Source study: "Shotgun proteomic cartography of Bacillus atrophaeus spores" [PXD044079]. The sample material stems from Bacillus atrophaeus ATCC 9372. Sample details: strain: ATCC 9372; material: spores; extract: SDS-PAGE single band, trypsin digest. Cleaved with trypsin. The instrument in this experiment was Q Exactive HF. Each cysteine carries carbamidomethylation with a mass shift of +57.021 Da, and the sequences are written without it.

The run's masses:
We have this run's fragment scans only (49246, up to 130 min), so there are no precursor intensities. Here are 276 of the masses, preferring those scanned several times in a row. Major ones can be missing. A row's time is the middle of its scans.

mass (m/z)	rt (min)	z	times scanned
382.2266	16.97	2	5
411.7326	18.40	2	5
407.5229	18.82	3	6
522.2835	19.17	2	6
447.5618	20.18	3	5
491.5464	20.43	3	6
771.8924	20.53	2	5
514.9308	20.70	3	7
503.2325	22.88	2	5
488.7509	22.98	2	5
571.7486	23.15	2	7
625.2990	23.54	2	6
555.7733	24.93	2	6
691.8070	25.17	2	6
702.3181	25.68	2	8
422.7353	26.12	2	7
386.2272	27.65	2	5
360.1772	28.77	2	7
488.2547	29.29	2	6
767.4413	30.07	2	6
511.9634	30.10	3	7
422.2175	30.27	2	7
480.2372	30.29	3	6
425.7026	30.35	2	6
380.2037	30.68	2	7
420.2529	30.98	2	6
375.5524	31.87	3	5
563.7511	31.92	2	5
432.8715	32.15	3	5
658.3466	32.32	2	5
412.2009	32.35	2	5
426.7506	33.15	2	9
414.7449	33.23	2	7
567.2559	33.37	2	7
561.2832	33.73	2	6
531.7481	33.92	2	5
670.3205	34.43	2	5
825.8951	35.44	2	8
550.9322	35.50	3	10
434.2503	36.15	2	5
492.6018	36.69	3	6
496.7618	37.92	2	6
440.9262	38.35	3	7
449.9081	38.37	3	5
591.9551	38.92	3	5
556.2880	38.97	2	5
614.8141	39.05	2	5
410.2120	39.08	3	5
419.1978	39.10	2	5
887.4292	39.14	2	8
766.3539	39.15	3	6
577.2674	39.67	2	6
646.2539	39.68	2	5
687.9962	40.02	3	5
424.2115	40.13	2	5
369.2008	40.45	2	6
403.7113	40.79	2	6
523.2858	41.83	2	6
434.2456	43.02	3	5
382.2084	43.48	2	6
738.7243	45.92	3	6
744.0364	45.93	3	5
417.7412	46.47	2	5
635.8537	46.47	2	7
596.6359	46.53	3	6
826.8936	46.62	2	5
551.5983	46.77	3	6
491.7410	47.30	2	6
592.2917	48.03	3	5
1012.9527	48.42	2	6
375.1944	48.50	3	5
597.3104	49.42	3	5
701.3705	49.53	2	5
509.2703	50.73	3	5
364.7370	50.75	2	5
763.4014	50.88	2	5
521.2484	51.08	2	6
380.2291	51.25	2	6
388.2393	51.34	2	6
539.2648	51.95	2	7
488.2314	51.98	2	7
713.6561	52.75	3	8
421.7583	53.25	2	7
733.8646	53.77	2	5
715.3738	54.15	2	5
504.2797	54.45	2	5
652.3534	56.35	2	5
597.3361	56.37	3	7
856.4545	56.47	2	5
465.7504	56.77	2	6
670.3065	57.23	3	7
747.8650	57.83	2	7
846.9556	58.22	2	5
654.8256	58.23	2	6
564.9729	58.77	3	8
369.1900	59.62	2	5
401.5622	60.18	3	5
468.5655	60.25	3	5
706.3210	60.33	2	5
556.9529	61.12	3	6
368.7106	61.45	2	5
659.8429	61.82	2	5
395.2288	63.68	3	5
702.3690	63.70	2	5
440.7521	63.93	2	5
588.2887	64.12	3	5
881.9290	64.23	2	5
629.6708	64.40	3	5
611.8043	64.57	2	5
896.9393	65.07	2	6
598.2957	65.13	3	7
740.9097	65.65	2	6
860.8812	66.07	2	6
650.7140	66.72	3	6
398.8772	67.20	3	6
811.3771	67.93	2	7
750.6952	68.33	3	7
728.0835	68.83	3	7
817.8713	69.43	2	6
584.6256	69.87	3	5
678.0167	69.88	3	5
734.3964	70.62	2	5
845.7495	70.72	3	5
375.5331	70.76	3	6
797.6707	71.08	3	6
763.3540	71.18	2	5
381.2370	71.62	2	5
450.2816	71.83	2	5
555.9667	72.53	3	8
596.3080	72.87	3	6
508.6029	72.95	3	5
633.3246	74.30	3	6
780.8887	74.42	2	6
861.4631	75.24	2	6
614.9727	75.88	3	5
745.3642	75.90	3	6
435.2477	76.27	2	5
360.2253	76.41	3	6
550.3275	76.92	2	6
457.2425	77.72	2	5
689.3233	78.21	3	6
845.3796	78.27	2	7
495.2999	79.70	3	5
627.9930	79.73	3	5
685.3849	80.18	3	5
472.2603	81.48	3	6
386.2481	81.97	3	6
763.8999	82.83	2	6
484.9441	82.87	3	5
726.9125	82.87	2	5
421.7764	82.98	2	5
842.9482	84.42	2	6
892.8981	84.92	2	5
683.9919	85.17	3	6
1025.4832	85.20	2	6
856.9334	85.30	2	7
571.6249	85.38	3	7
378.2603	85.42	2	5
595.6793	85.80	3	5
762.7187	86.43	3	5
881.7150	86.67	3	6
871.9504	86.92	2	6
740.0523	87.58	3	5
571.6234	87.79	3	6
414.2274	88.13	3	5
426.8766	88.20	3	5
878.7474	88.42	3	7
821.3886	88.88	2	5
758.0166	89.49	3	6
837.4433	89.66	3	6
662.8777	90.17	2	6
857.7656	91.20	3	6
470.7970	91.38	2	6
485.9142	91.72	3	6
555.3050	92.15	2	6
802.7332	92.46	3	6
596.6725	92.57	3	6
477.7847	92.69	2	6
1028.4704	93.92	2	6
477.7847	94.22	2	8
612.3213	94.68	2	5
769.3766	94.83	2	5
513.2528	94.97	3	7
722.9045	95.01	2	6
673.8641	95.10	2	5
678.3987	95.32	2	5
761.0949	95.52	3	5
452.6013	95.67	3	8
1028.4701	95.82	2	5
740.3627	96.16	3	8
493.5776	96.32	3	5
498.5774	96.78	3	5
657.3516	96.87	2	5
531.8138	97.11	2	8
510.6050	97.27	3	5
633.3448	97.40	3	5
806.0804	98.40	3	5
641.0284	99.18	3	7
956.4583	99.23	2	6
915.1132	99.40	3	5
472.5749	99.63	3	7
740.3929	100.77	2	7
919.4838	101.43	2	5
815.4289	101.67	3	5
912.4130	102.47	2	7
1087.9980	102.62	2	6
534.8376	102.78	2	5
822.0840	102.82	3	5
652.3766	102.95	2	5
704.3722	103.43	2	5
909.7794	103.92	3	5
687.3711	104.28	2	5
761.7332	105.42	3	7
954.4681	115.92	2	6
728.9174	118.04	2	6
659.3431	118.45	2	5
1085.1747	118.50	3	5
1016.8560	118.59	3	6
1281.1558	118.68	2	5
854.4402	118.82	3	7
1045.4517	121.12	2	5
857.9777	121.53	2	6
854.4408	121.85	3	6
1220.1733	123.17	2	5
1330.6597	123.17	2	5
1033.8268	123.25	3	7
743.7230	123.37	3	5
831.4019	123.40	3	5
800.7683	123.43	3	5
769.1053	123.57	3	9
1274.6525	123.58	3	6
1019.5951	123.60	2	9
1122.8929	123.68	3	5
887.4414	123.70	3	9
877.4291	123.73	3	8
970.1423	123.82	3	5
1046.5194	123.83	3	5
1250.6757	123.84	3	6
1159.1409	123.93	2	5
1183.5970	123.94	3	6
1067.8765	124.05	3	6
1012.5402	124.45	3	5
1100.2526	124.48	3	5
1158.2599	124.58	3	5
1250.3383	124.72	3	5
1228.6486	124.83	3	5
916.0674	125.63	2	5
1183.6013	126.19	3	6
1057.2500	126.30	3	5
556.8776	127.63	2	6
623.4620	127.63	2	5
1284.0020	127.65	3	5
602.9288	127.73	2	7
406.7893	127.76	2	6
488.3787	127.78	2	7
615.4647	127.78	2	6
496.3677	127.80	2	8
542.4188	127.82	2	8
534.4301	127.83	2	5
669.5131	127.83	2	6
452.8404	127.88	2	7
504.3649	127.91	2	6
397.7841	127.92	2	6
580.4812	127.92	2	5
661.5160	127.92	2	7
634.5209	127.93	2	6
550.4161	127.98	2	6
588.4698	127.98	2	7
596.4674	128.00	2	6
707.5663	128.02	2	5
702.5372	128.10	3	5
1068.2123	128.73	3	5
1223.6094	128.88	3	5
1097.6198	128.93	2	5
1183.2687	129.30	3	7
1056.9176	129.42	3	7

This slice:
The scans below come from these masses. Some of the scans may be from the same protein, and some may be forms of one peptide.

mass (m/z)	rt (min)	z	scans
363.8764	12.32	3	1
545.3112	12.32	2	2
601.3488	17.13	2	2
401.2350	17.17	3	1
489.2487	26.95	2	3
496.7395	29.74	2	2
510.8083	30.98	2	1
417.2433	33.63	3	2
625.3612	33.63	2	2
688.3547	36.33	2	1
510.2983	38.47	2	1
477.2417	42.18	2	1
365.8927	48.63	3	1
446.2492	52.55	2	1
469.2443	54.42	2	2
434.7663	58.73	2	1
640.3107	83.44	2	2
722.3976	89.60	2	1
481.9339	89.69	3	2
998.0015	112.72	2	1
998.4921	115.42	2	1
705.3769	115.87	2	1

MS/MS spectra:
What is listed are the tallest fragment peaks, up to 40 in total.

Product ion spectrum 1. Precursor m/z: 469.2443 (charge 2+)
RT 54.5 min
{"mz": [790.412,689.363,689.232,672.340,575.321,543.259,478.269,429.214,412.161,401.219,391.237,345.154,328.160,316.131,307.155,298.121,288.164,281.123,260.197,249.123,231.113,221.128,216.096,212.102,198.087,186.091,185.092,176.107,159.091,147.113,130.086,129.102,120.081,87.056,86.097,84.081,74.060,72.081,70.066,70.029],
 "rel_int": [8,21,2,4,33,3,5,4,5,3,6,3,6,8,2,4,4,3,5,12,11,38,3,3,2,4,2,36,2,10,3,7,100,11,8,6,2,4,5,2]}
Assignment: FTNPSMLK
Confidence: confident, 99%
From: Valine--tRNA ligase (valS, A0ABN3ZE92)
Marked peaks: immonium P = 70.066, immonium T = 74.060, immonium K-NH3 = 84.081, immonium L/I = 86.097, immonium N = 87.056, immonium F = 120.081, y1-H2O = 129.102, y1-NH3 = 130.086, y1 = 147.113, internal-PS = 185.092, internal-TN-H2O = 198.087, internal-NP = 212.102, internal-TN = 216.096, a2 = 221.128, b2-H2O = 231.113, b2 = 249.123, y2 = 260.197, y5 2+ = 288.164, internal-PSM-H2O = 298.121, internal-PSM = 316.131, b3-H2O = 345.154, y3 = 391.237, internal-PSML = 429.214, y4 = 478.269, y5 = 575.321, y6-NH3 = 672.340, y6 = 689.363, y7 = 790.412

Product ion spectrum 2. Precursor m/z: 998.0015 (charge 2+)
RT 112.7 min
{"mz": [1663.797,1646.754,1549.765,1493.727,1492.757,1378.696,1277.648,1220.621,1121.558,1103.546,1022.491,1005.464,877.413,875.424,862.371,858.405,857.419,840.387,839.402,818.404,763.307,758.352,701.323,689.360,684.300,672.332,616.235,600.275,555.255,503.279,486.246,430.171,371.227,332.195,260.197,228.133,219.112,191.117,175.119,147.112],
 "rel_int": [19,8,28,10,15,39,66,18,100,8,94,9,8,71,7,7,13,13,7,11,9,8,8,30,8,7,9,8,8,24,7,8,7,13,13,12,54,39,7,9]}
Assignment: AFLNGNTGVVFGEWNEIK
Confidence: confident, 99%
From: 2,3,4,5-tetrahydropyridine-2,6-dicarboxylate N-acetyltransferase (dapH, A0ABM5LW00)
Marked peaks: y1 = 147.112, a2 = 191.117, b2 = 219.112, internal-LN = 228.133, y2 = 260.197, b3 = 332.195, y3-H2O = 371.227, internal-EWN = 430.171, y4 = 503.279, b6-NH3 = 600.275, y5-NH3 = 672.332, y5 = 689.360, b7-NH3 = 701.323, b8-NH3 = 758.352, y6 = 818.404, b9-NH3 = 857.419, y7-NH3 = 858.405, y7 = 875.424, y8-NH3 = 1005.464, y8 = 1022.491, b11-NH3 = 1103.546, y9 = 1121.558, y10 = 1220.621, y11 = 1277.648, y12 = 1378.696, y14 = 1549.765, y15 = 1663.797

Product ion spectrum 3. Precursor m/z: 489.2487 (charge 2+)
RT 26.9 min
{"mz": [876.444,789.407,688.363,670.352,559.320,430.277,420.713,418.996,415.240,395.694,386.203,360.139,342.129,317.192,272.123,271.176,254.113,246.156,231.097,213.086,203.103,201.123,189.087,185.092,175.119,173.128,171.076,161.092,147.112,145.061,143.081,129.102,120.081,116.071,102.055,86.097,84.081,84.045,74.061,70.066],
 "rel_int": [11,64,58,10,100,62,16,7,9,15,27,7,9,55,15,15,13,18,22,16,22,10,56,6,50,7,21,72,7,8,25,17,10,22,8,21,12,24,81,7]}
Assignment: TSTEEIAAR
Confidence: confident, 99%
From: Valine--tRNA ligase (valS, A0ABN3ZE92)
Marked peaks: a1 = 74.061, immonium E-H2O = 84.045, immonium L/I = 86.097, immonium E = 102.055, internal-AA = 143.081, a2 = 161.092, b2-H2O = 171.076, y1 = 175.119, b2 = 189.087, internal-TE-CO = 203.103, internal-TE-H2O = 213.086, internal-TE = 231.097, y2 = 246.156, b3-H2O = 272.123, y3 = 317.192, internal-TEE-H2O = 342.129, internal-TEE = 360.139, y7-H2O 2+ = 386.203, y4 = 430.277, y5 = 559.320, y6-H2O = 670.352, y6 = 688.363, y7 = 789.407, y8 = 876.444

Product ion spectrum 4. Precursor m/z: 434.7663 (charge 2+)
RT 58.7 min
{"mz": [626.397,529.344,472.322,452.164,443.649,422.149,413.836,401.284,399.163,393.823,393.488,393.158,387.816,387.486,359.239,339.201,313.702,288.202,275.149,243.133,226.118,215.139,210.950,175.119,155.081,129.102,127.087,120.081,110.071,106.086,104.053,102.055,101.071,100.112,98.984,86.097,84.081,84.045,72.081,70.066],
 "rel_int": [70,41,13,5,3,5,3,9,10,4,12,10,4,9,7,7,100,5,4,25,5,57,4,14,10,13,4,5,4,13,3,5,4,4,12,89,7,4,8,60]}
Assignment: IEPGAIIR
Confidence: confident, 99%
From: 2,3,4,5-tetrahydropyridine-2,6-dicarboxylate N-acetyltransferase (dapH, A0ABM5LW00)
Marked peaks: immonium P = 70.066, immonium E-H2O = 84.045, immonium L/I = 86.097, immonium E = 102.055, internal-PG-CO = 127.087, internal-PG = 155.081, y1 = 175.119, a2 = 215.139, internal-PGA = 226.118, b2 = 243.133, y2 = 288.202, y6 2+ = 313.702, internal-PGAI = 339.201, y3 = 401.284, y4 = 472.322, y5 = 529.344, y6 = 626.397

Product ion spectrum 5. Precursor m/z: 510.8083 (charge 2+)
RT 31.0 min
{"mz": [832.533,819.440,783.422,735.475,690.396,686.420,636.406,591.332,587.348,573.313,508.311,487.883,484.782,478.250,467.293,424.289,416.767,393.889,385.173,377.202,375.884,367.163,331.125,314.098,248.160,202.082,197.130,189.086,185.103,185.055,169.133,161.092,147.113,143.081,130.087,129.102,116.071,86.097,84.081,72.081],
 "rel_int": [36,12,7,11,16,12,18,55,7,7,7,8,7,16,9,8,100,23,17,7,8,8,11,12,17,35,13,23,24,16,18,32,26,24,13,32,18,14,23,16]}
Assignment: STPVKVYVK
Confidence: confident, 99%
From: 2,3,4,5-tetrahydropyridine-2,6-dicarboxylate N-acetyltransferase (dapH, A0ABM5LW00)
Marked peaks: immonium V = 72.081, immonium K-NH3 = 84.081, y1-H2O = 129.102, y1-NH3 = 130.087, y1 = 147.113, a2 = 161.092, b2 = 189.086, y7 2+ = 416.767, internal-PVKV = 424.289, y8 2+ = 467.293, y4 = 508.311, y5 = 636.406, internal-PVKVYV = 686.420, y6 = 735.475, y7 = 832.533
Probable co-eluting peptide: SNEVLTETK, 2+, precursor 510.76. Ions: b2 = 202.082, y2 = 248.160, b3 = 331.125, y3 = 377.202, y4 = 478.250, y5 = 591.332, y7 = 819.440

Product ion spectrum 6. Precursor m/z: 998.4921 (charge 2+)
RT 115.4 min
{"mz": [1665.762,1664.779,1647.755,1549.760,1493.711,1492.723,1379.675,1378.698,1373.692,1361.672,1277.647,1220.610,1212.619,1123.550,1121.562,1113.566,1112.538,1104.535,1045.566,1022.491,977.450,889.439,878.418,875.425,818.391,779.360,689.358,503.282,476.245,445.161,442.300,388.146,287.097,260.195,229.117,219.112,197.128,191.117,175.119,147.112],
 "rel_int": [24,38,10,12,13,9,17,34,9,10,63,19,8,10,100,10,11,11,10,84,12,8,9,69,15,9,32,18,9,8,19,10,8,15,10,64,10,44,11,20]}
Relative to scan 2, this peptide measures about 0.98 Da heavier. The peaks in common include that scan's y2, y4, y5, y6, y8, y11, y12 and y14. Moved by the same mass: scan 2's y15 to 1664.779.
Assignment: AFLN(deam)GNTGVVFGEWNEIK
Confidence: fairly confident, 95%
From: 2,3,4,5-tetrahydropyridine-2,6-dicarboxylate N-acetyltransferase (dapH, A0ABM5LW00)
Marked peaks: y1 = 147.112, a2 = 191.117, b2 = 219.112, internal-LN(deam) = 229.117, y2 = 260.195, internal-N(deam)GN = 287.097, internal-N(deam)GNT = 388.146, y4 = 503.282, y5 = 689.358, y6 = 818.391, b9 = 875.425, y16 2+ = 889.439, y8 = 1022.491, b11-NH3 = 1104.535, b11 = 1121.562, y11 = 1277.647, y12-NH3 = 1361.672, y12 = 1378.698, y13 = 1492.723, b14 = 1493.711, y14 = 1549.760, y15-NH3 = 1647.755, y15 = 1664.779

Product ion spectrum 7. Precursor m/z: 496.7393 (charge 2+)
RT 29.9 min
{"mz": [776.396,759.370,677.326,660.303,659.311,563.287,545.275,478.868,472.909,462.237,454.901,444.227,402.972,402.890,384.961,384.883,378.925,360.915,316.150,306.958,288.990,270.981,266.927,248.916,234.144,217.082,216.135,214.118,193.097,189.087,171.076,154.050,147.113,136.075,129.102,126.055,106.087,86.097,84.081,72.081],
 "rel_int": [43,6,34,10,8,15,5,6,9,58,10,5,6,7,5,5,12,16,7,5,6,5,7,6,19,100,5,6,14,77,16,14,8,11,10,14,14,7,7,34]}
Assignment: SEVNTPMSK
Confidence: confident, 99%
From: Valine--tRNA ligase (valS, A0ABN3ZE92)
Marked peaks: immonium V = 72.081, immonium K-NH3 = 84.081, y1-H2O = 129.102, y1 = 147.113, a2 = 189.087, internal-VN = 214.118, y2-H2O = 216.135, b2 = 217.082, y2 = 234.144, b3 = 316.150, y4-H2O = 444.227, y4 = 462.237, y5-H2O = 545.275, y5 = 563.287, y6-H2O = 659.311, y6-NH3 = 660.303, y6 = 677.326, y7-NH3 = 759.370, y7 = 776.396

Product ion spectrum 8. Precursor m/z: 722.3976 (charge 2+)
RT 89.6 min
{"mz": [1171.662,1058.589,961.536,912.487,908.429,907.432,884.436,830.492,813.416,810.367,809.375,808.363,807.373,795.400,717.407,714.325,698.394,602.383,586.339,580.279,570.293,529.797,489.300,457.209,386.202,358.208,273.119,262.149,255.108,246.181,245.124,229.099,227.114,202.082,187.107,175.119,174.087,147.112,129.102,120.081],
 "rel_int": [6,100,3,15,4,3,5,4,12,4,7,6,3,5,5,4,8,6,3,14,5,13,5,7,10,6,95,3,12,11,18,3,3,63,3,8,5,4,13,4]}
Assignment: NSAIPMLDLKDVK
Confidence: confident, 99%
From: 2,3,4,5-tetrahydropyridine-2,6-dicarboxylate N-acetyltransferase (dapH, A0ABM5LW00)
Marked peaks: y1-H2O = 129.102, y1 = 147.112, a2 = 174.087, b2 = 202.082, internal-PM = 229.099, a3 = 245.124, y2 = 246.181, b3-H2O = 255.108, b3 = 273.119, a4 = 358.208, b4 = 386.202, internal-PMLD = 457.209, y4 = 489.300, y9 2+ = 529.797, internal-PMLDL = 570.293, y10 2+ = 586.339, y5 = 602.383, y6 = 717.407, y7 = 830.492, y8 = 961.536, y9 = 1058.589, y10 = 1171.662

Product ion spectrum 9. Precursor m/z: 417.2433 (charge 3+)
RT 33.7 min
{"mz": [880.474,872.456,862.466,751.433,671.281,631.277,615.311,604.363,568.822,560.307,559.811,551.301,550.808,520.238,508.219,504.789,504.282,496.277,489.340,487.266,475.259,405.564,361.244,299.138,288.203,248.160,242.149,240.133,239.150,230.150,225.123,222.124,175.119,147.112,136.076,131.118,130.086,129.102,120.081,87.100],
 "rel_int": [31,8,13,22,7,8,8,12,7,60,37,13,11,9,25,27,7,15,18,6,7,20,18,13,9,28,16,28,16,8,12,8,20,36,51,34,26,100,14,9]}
Assignment: LQKEFDKLTK
Confidence: confident, 99%
From: Valine--tRNA ligase (valS, A0ABN3ZE92)
Marked peaks: immonium F = 120.081, y1-H2O = 129.102, y1-NH3 = 130.086, y1 = 147.112, b2-NH3 = 225.123, y2-H2O = 230.150, b2 = 242.149, y2 = 248.160, y3 = 361.244, y4 = 489.340, y8-NH3 2+ = 496.277, internal-FDKL = 504.282, y8 2+ = 504.789, internal-KEFD = 520.238, y9-H2O 2+ = 559.811, y9-NH3 2+ = 560.307, y9 2+ = 568.822, y5 = 604.363, y6 = 751.433, y7-H2O = 862.466, b7-NH3 = 872.456, y7 = 880.474

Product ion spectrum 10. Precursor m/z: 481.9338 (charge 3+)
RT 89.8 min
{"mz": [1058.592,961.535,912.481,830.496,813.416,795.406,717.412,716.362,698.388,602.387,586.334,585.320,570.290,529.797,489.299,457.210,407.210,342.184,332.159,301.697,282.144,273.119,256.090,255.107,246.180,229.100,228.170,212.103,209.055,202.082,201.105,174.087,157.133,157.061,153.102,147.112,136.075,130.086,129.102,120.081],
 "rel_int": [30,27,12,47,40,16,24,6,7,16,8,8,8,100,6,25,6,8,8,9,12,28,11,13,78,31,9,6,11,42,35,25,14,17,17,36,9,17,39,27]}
Same neutral mass as scan 8, at another charge and at about the same time. Shared peaks include scan 8's y4, y5, y6, y7, y8, y9, y9 2+ and y10 2+.
Assignment: NSAIPMLDLKDVK
Confidence: confident, 99%
From: 2,3,4,5-tetrahydropyridine-2,6-dicarboxylate N-acetyltransferase (dapH, A0ABM5LW00)
Marked peaks: y1-H2O = 129.102, y1-NH3 = 130.086, y1 = 147.112, a2 = 174.087, internal-PM-CO = 201.105, b2 = 202.082, y2-H2O = 228.170, internal-PM = 229.100, y2 = 246.180, b3-H2O = 255.107, b3-NH3 = 256.090, b3 = 273.119, y5 2+ = 301.697, internal-IPM = 342.184, internal-PMLD = 457.210, y4 = 489.299, y9 2+ = 529.797, internal-PMLDL = 570.290, y10 2+ = 586.334, y5 = 602.387, internal-PMLDLK = 698.388, y6 = 717.412, y7 = 830.496, y8 = 961.535, y9 = 1058.592

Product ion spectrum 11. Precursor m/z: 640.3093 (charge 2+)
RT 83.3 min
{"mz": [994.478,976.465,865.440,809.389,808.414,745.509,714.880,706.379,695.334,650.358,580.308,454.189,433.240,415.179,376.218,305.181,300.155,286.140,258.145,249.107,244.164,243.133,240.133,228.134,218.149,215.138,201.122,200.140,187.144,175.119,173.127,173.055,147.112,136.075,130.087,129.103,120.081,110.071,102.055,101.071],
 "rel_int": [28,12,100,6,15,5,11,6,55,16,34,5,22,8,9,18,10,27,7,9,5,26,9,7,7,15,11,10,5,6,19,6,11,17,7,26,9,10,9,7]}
Assignment: GDLEGIDFGASAK
Confidence: confident, 99%
From: 2,3,4,5-tetrahydropyridine-2,6-dicarboxylate N-acetyltransferase (dapH, A0ABM5LW00)
Marked peaks: immonium E = 102.055, immonium F = 120.081, y1-H2O = 129.103, y1-NH3 = 130.087, y1 = 147.112, b2 = 173.055, y2-H2O = 200.140, y2-NH3 = 201.122, internal-LE-CO = 215.138, y2 = 218.149, internal-LE = 243.133, a3 = 258.145, b3 = 286.140, internal-LEG = 300.155, y3 = 305.181, y4 = 376.218, b4 = 415.179, y5 = 433.240, b5-H2O = 454.189, y6 = 580.308, y7 = 695.334, y8 = 808.414, y9 = 865.440, y10-H2O = 976.465, y10 = 994.478

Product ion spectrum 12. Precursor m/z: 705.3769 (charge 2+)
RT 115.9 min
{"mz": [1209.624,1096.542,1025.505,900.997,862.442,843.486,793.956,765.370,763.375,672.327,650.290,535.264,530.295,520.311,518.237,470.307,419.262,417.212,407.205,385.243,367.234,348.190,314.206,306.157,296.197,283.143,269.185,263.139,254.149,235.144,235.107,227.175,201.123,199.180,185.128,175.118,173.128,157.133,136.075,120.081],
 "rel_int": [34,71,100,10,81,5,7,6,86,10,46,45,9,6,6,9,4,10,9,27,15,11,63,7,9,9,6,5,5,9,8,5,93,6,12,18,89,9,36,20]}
Assignment: SILAYVLDQTMR
Confidence: confident, 99%
From: Valine--tRNA ligase (valS, A0ABN3ZE92)
Marked peaks: immonium Y = 136.075, internal-LA-CO = 157.133, a2 = 173.128, y1 = 175.118, internal-LA = 185.128, internal-IL-CO = 199.180, b2 = 201.123, internal-IL = 227.175, internal-AY = 235.107, internal-YV-CO = 235.144, internal-YV = 263.139, b3-H2O = 296.197, y2 = 306.157, b3 = 314.206, internal-LAY = 348.190, b4-H2O = 367.234, b4 = 385.243, y3 = 407.205, y4-NH3 = 518.237, b5-H2O = 530.295, y4 = 535.264, y5 = 650.290, y6 = 763.375, y7 = 862.442, y8 = 1025.505, y9 = 1096.542, y10 = 1209.624

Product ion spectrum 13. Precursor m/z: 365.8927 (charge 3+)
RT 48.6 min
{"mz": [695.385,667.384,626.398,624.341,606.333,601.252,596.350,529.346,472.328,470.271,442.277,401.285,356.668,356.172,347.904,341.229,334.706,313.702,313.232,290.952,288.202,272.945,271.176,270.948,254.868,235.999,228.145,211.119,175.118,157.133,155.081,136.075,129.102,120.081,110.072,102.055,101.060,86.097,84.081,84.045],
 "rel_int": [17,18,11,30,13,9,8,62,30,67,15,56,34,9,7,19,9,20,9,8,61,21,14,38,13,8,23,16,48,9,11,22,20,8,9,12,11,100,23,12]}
Against scan 4, this peptide measures about 227.14 Da heavier. The peaks in common include that scan's y1, y2, y3, y4, y5, y6 and y6 2+. Shifted by that mass: that scan's b2 to 470.271 (b4 here).
Assignment: ARIEPGAIIR
Confidence: confident, 99%
From: 2,3,4,5-tetrahydropyridine-2,6-dicarboxylate N-acetyltransferase (dapH, A0ABM5LW00)
Marked peaks: immonium E-H2O = 84.045, immonium L/I = 86.097, immonium E = 102.055, internal-PG = 155.081, y1 = 175.118, b2-NH3 = 211.119, b2 = 228.145, y2-NH3 = 271.176, y2 = 288.202, a3 = 313.232, y6 2+ = 313.702, b3 = 341.229, y3 = 401.285, a4 = 442.277, b4 = 470.271, y4 = 472.328, y5 = 529.346, a6 = 596.350, b6-H2O = 606.333, b6 = 624.341, y6 = 626.398, a7 = 667.384, b7 = 695.385

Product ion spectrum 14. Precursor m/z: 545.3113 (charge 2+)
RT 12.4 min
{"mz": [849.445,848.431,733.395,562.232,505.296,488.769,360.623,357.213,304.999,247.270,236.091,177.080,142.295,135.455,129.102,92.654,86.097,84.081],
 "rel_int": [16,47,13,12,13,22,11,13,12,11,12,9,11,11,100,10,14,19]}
Assignment: IKDIDEKTK
Confidence: confident, 99%
From: 2,3,4,5-tetrahydropyridine-2,6-dicarboxylate N-acetyltransferase (dapH, A0ABM5LW00)
Marked peaks: immonium K-NH3 = 84.081, immonium L/I = 86.097, y1-H2O = 129.102, b3 = 357.213, y8 2+ = 488.769, y4 = 505.296, y6 = 733.395, y7 = 848.431

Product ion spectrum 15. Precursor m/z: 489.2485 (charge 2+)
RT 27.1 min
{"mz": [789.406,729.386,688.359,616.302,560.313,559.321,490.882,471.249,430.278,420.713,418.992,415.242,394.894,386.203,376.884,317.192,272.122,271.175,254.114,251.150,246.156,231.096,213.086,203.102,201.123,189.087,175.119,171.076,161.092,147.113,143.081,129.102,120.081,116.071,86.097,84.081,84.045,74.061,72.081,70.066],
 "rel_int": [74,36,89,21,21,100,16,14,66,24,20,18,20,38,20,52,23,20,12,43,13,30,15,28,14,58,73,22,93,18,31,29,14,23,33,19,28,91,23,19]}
The same precursor as scan 3 and at about the same time. Recurring here: that scan's b2, y1, y2, y3, y4, y5, y6 and y7.
Assignment: TSTEEIAAR
Confidence: confident, 99%
From: Valine--tRNA ligase (valS, A0ABN3ZE92)
Marked peaks: a1 = 74.061, immonium E-H2O = 84.045, immonium L/I = 86.097, internal-AA = 143.081, a2 = 161.092, b2-H2O = 171.076, y1 = 175.119, b2 = 189.087, internal-TE-CO = 203.102, internal-TE-H2O = 213.086, internal-TE = 231.096, y2 = 246.156, b3-H2O = 272.122, y3 = 317.192, y7-H2O 2+ = 386.203, y4 = 430.278, y5 = 559.321, y6 = 688.359, y7 = 789.406

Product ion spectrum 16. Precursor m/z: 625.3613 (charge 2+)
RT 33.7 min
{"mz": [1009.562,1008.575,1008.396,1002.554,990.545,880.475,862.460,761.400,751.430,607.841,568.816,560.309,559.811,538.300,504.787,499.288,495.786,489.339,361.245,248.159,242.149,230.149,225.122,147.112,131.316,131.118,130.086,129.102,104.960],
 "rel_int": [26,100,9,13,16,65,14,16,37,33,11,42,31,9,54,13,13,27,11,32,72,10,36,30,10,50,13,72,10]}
The same neutral mass as scan 9, at another charge and at about the same time. Shared peaks include scan 9's y1, y2, y3, y4, y6, y7, y8 2+ and y9 2+.
Assignment: LQKEFDKLTK
Confidence: confident, 99%
From: Valine--tRNA ligase (valS, A0ABN3ZE92)
Marked peaks: y1-H2O = 129.102, y1-NH3 = 130.086, y1 = 147.112, b2-NH3 = 225.122, y2-H2O = 230.149, b2 = 242.149, y2 = 248.159, y3 = 361.245, y4 = 489.339, y8-H2O 2+ = 495.786, b4 = 499.288, y8 2+ = 504.787, y9-H2O 2+ = 559.811, y9-NH3 2+ = 560.309, y9 2+ = 568.816, y6 = 751.430, y7-H2O = 862.460, y7 = 880.475, y8-H2O = 990.545, b8 = 1002.554, y8 = 1008.575

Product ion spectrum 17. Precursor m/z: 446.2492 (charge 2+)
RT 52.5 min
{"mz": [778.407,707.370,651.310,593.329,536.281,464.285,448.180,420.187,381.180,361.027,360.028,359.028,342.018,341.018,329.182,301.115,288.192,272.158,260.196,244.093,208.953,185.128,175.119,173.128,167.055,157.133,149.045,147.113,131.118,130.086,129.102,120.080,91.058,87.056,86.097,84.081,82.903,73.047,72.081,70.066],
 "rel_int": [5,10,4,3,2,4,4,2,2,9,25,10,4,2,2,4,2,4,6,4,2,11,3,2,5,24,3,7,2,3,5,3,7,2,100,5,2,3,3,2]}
Assignment: LANEGFIK
Confidence: confident, 99%
From: Valine--tRNA ligase (valS, A0ABN3ZE92)
Marked peaks: immonium K-NH3 = 84.081, immonium L/I = 86.097, immonium N = 87.056, immonium F = 120.080, y1-H2O = 129.102, y1-NH3 = 130.086, y1 = 147.113, a2 = 157.133, b2 = 185.128, internal-NE = 244.093, y2 = 260.196, internal-NEG = 301.115, internal-NEGF = 448.180, y4 = 464.285, y5 = 593.329, y6 = 707.370, y7 = 778.407

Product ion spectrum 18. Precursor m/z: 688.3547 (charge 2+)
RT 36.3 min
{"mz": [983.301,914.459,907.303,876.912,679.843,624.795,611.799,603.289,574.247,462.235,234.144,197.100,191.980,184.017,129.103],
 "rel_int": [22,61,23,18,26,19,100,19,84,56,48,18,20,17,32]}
Assignment: NIRSEVNTPMSK
Confidence: tentative, 60%
From: Valine--tRNA ligase (valS, A0ABN3ZE92), if the peptide is right
Marked peaks: y1-H2O = 129.103, y2 = 234.144, y4 = 462.235, parent-NH3 2+ = 679.843, b8 = 914.459

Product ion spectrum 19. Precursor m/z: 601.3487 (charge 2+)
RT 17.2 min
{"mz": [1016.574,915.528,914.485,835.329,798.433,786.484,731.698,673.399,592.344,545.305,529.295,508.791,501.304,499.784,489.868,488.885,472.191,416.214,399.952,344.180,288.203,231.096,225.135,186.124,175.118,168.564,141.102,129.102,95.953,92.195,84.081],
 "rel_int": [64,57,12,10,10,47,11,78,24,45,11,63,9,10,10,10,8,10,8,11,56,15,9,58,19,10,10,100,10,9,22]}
Assignment: GKTEIKQELR
Confidence: confident, 99%
From: 2,3,4,5-tetrahydropyridine-2,6-dicarboxylate N-acetyltransferase (dapH, A0ABM5LW00)
Marked peaks: immonium K-NH3 = 84.081, y1 = 175.118, b2 = 186.124, internal-TE = 231.096, y2 = 288.203, internal-TEI = 344.180, b4 = 416.214, y8-H2O 2+ = 499.784, a5 = 501.304, y8 2+ = 508.791, b5 = 529.295, y4 = 545.305, parent-H2O 2+ = 592.344, y5 = 673.399, y6 = 786.484, y7 = 915.528, y8 = 1016.574

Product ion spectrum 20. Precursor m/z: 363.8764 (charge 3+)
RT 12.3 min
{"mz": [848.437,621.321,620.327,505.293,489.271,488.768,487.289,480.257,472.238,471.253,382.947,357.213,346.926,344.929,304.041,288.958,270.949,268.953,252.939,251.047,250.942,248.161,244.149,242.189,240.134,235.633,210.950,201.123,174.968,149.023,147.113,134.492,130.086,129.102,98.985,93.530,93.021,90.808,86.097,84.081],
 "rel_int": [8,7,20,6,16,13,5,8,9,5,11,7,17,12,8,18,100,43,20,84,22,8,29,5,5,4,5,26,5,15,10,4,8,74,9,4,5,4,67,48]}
The same neutral mass as scan 14, at another charge and at about the same time. Shared peaks include that scan's b3, y7 and y8 2+.
Assignment: IKDIDEKTK
Confidence: confident, 99%
From: 2,3,4,5-tetrahydropyridine-2,6-dicarboxylate N-acetyltransferase (dapH, A0ABM5LW00)
Marked peaks: immonium K-NH3 = 84.081, immonium L/I = 86.097, y1-H2O = 129.102, y1-NH3 = 130.086, y1 = 147.113, b2 = 242.189, y4-H2O 2+ = 244.149, y2 = 248.161, b3 = 357.213, internal-KDID = 472.238, y8-NH3 2+ = 480.257, y4-H2O = 487.289, y8 2+ = 488.768, y8 2+ iso1 = 489.271, y5 = 620.327, y7 = 848.437

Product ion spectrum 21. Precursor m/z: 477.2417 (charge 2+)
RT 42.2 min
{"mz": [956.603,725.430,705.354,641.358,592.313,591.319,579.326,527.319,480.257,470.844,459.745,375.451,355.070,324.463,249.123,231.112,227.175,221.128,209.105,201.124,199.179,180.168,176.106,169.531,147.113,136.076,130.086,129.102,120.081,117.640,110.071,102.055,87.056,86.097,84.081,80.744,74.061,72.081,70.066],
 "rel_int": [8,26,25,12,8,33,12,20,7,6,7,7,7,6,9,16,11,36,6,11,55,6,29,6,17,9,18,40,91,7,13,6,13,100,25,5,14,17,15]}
Relative to scan 1, this peptide measures about 15.99 Da heavier. The peaks in common include scan 1's b2 and y1. Shifted by that mass: scan 1's y5 to 591.319, y6 to 705.354.
Assignment: FTNPSM(ox)LK
Confidence: fairly confident, 90%
From: Valine--tRNA ligase (valS, A0ABN3ZE92)
Marked peaks: immonium P = 70.066, immonium T = 74.061, immonium K-NH3 = 84.081, immonium L/I = 86.097, immonium N = 87.056, immonium F = 120.081, y1-H2O = 129.102, y1-NH3 = 130.086, y1 = 147.113, a2 = 221.128, b2-H2O = 231.112, b2 = 249.123, y5-CH4SO = 527.319, y5 = 591.319, y6-CH4SO = 641.358, y6 = 705.354

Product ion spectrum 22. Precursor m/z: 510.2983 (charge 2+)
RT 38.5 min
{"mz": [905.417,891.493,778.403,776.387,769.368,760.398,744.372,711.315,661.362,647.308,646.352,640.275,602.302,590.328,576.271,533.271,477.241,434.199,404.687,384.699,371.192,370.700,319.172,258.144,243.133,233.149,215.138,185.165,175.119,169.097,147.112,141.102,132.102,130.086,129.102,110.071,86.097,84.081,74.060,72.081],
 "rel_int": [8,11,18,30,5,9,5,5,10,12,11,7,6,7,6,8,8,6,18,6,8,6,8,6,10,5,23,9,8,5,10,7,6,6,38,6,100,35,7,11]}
Assignment: KLANEGFIK
Confidence: confident, 99%
From: Valine--tRNA ligase (valS, A0ABN3ZE92)
Marked peaks: immonium K-NH3 = 84.081, immonium L/I = 86.097, y1-H2O = 129.102, y1-NH3 = 130.086, y1 = 147.112, b7 = 760.398, y7 = 778.403, y8 = 891.493
Probable co-eluting peptide: IEDALNSTR, 2+, precursor 509.76. Ions: y1 = 175.119, b2 = 243.133, y4 = 477.241, y5 = 590.328, y6 = 661.362, y7 = 776.387

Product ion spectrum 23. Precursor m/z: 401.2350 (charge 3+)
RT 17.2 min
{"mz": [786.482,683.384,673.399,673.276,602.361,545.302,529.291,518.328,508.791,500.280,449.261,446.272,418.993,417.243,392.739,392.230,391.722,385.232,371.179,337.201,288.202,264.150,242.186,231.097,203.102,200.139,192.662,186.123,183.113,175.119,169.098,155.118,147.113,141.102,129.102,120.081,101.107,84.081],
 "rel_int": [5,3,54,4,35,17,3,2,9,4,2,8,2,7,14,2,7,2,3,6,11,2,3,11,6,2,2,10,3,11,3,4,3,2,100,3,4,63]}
The same neutral mass as scan 19, at another charge and at about the same time. Shared peaks include scan 19's b2, b5, y1, y2, y4, y5, y6 and y8 2+.
Assignment: GKTEIKQELR
Confidence: confident, 99%
From: 2,3,4,5-tetrahydropyridine-2,6-dicarboxylate N-acetyltransferase (dapH, A0ABM5LW00)
Marked peaks: immonium K-NH3 = 84.081, immonium K = 101.107, b2-NH3 = 169.098, y1 = 175.119, b2 = 186.123, y4-H2O 2+ = 264.150, y2 = 288.202, y5 2+ = 337.201, y6-NH3 2+ = 385.232, y3 = 417.243, y7-H2O 2+ = 449.261, y8-NH3 2+ = 500.280, y8 2+ = 508.791, b5 = 529.291, y4 = 545.302, y5 = 673.399, y6 = 786.482

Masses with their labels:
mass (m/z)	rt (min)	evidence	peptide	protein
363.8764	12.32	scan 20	IKDIDEKTK	dapH
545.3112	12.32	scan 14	IKDIDEKTK	dapH
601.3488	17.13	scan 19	GKTEIKQELR	dapH
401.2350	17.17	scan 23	GKTEIKQELR	dapH
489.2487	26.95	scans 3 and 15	TSTEEIAAR	valS
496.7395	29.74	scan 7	SEVNTPMSK	valS
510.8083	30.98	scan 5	STPVKVYVK	dapH
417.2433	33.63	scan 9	LQKEFDKLTK	valS
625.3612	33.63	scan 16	LQKEFDKLTK	valS
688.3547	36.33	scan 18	NIRSEVNTPMSK (uncertain)	valS, if the peptide is right
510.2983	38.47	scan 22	KLANEGFIK	valS
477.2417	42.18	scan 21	FTNPSM(ox)LK	valS
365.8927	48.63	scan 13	ARIEPGAIIR	dapH
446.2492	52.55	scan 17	LANEGFIK	valS
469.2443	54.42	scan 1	FTNPSMLK	valS
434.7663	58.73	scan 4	IEPGAIIR	dapH
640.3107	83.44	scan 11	GDLEGIDFGASAK	dapH
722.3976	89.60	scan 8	NSAIPMLDLKDVK	dapH
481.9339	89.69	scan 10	NSAIPMLDLKDVK	dapH
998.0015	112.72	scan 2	AFLNGNTGVVFGEWNEIK	dapH
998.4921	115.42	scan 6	AFLN(deam)GNTGVVFGEWNEIK	dapH
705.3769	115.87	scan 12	SILAYVLDQTMR	valS

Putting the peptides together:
- Scans 1, 3, 7, 9, 12, 15, 16, 17, 21 and 22: 7 peptides of Valine--tRNA ligase (valS, A0ABN3ZE92). These scans cover residues 671-682, 742-750, 758-766, 777-784, 822-831 and 839-847 of its 880 residues. Scan 18 may belong here too.
- Scans 2, 4, 5, 6, 8, 10, 11, 13, 14, 19, 20 and 23: 8 peptides of 2,3,4,5-tetrahydropyridine-2,6-dicarboxylate N-acetyltransferase (dapH, A0ABM5LW00). These scans cover residues 19-58, 79-101 and 216-234 of its 236 residues.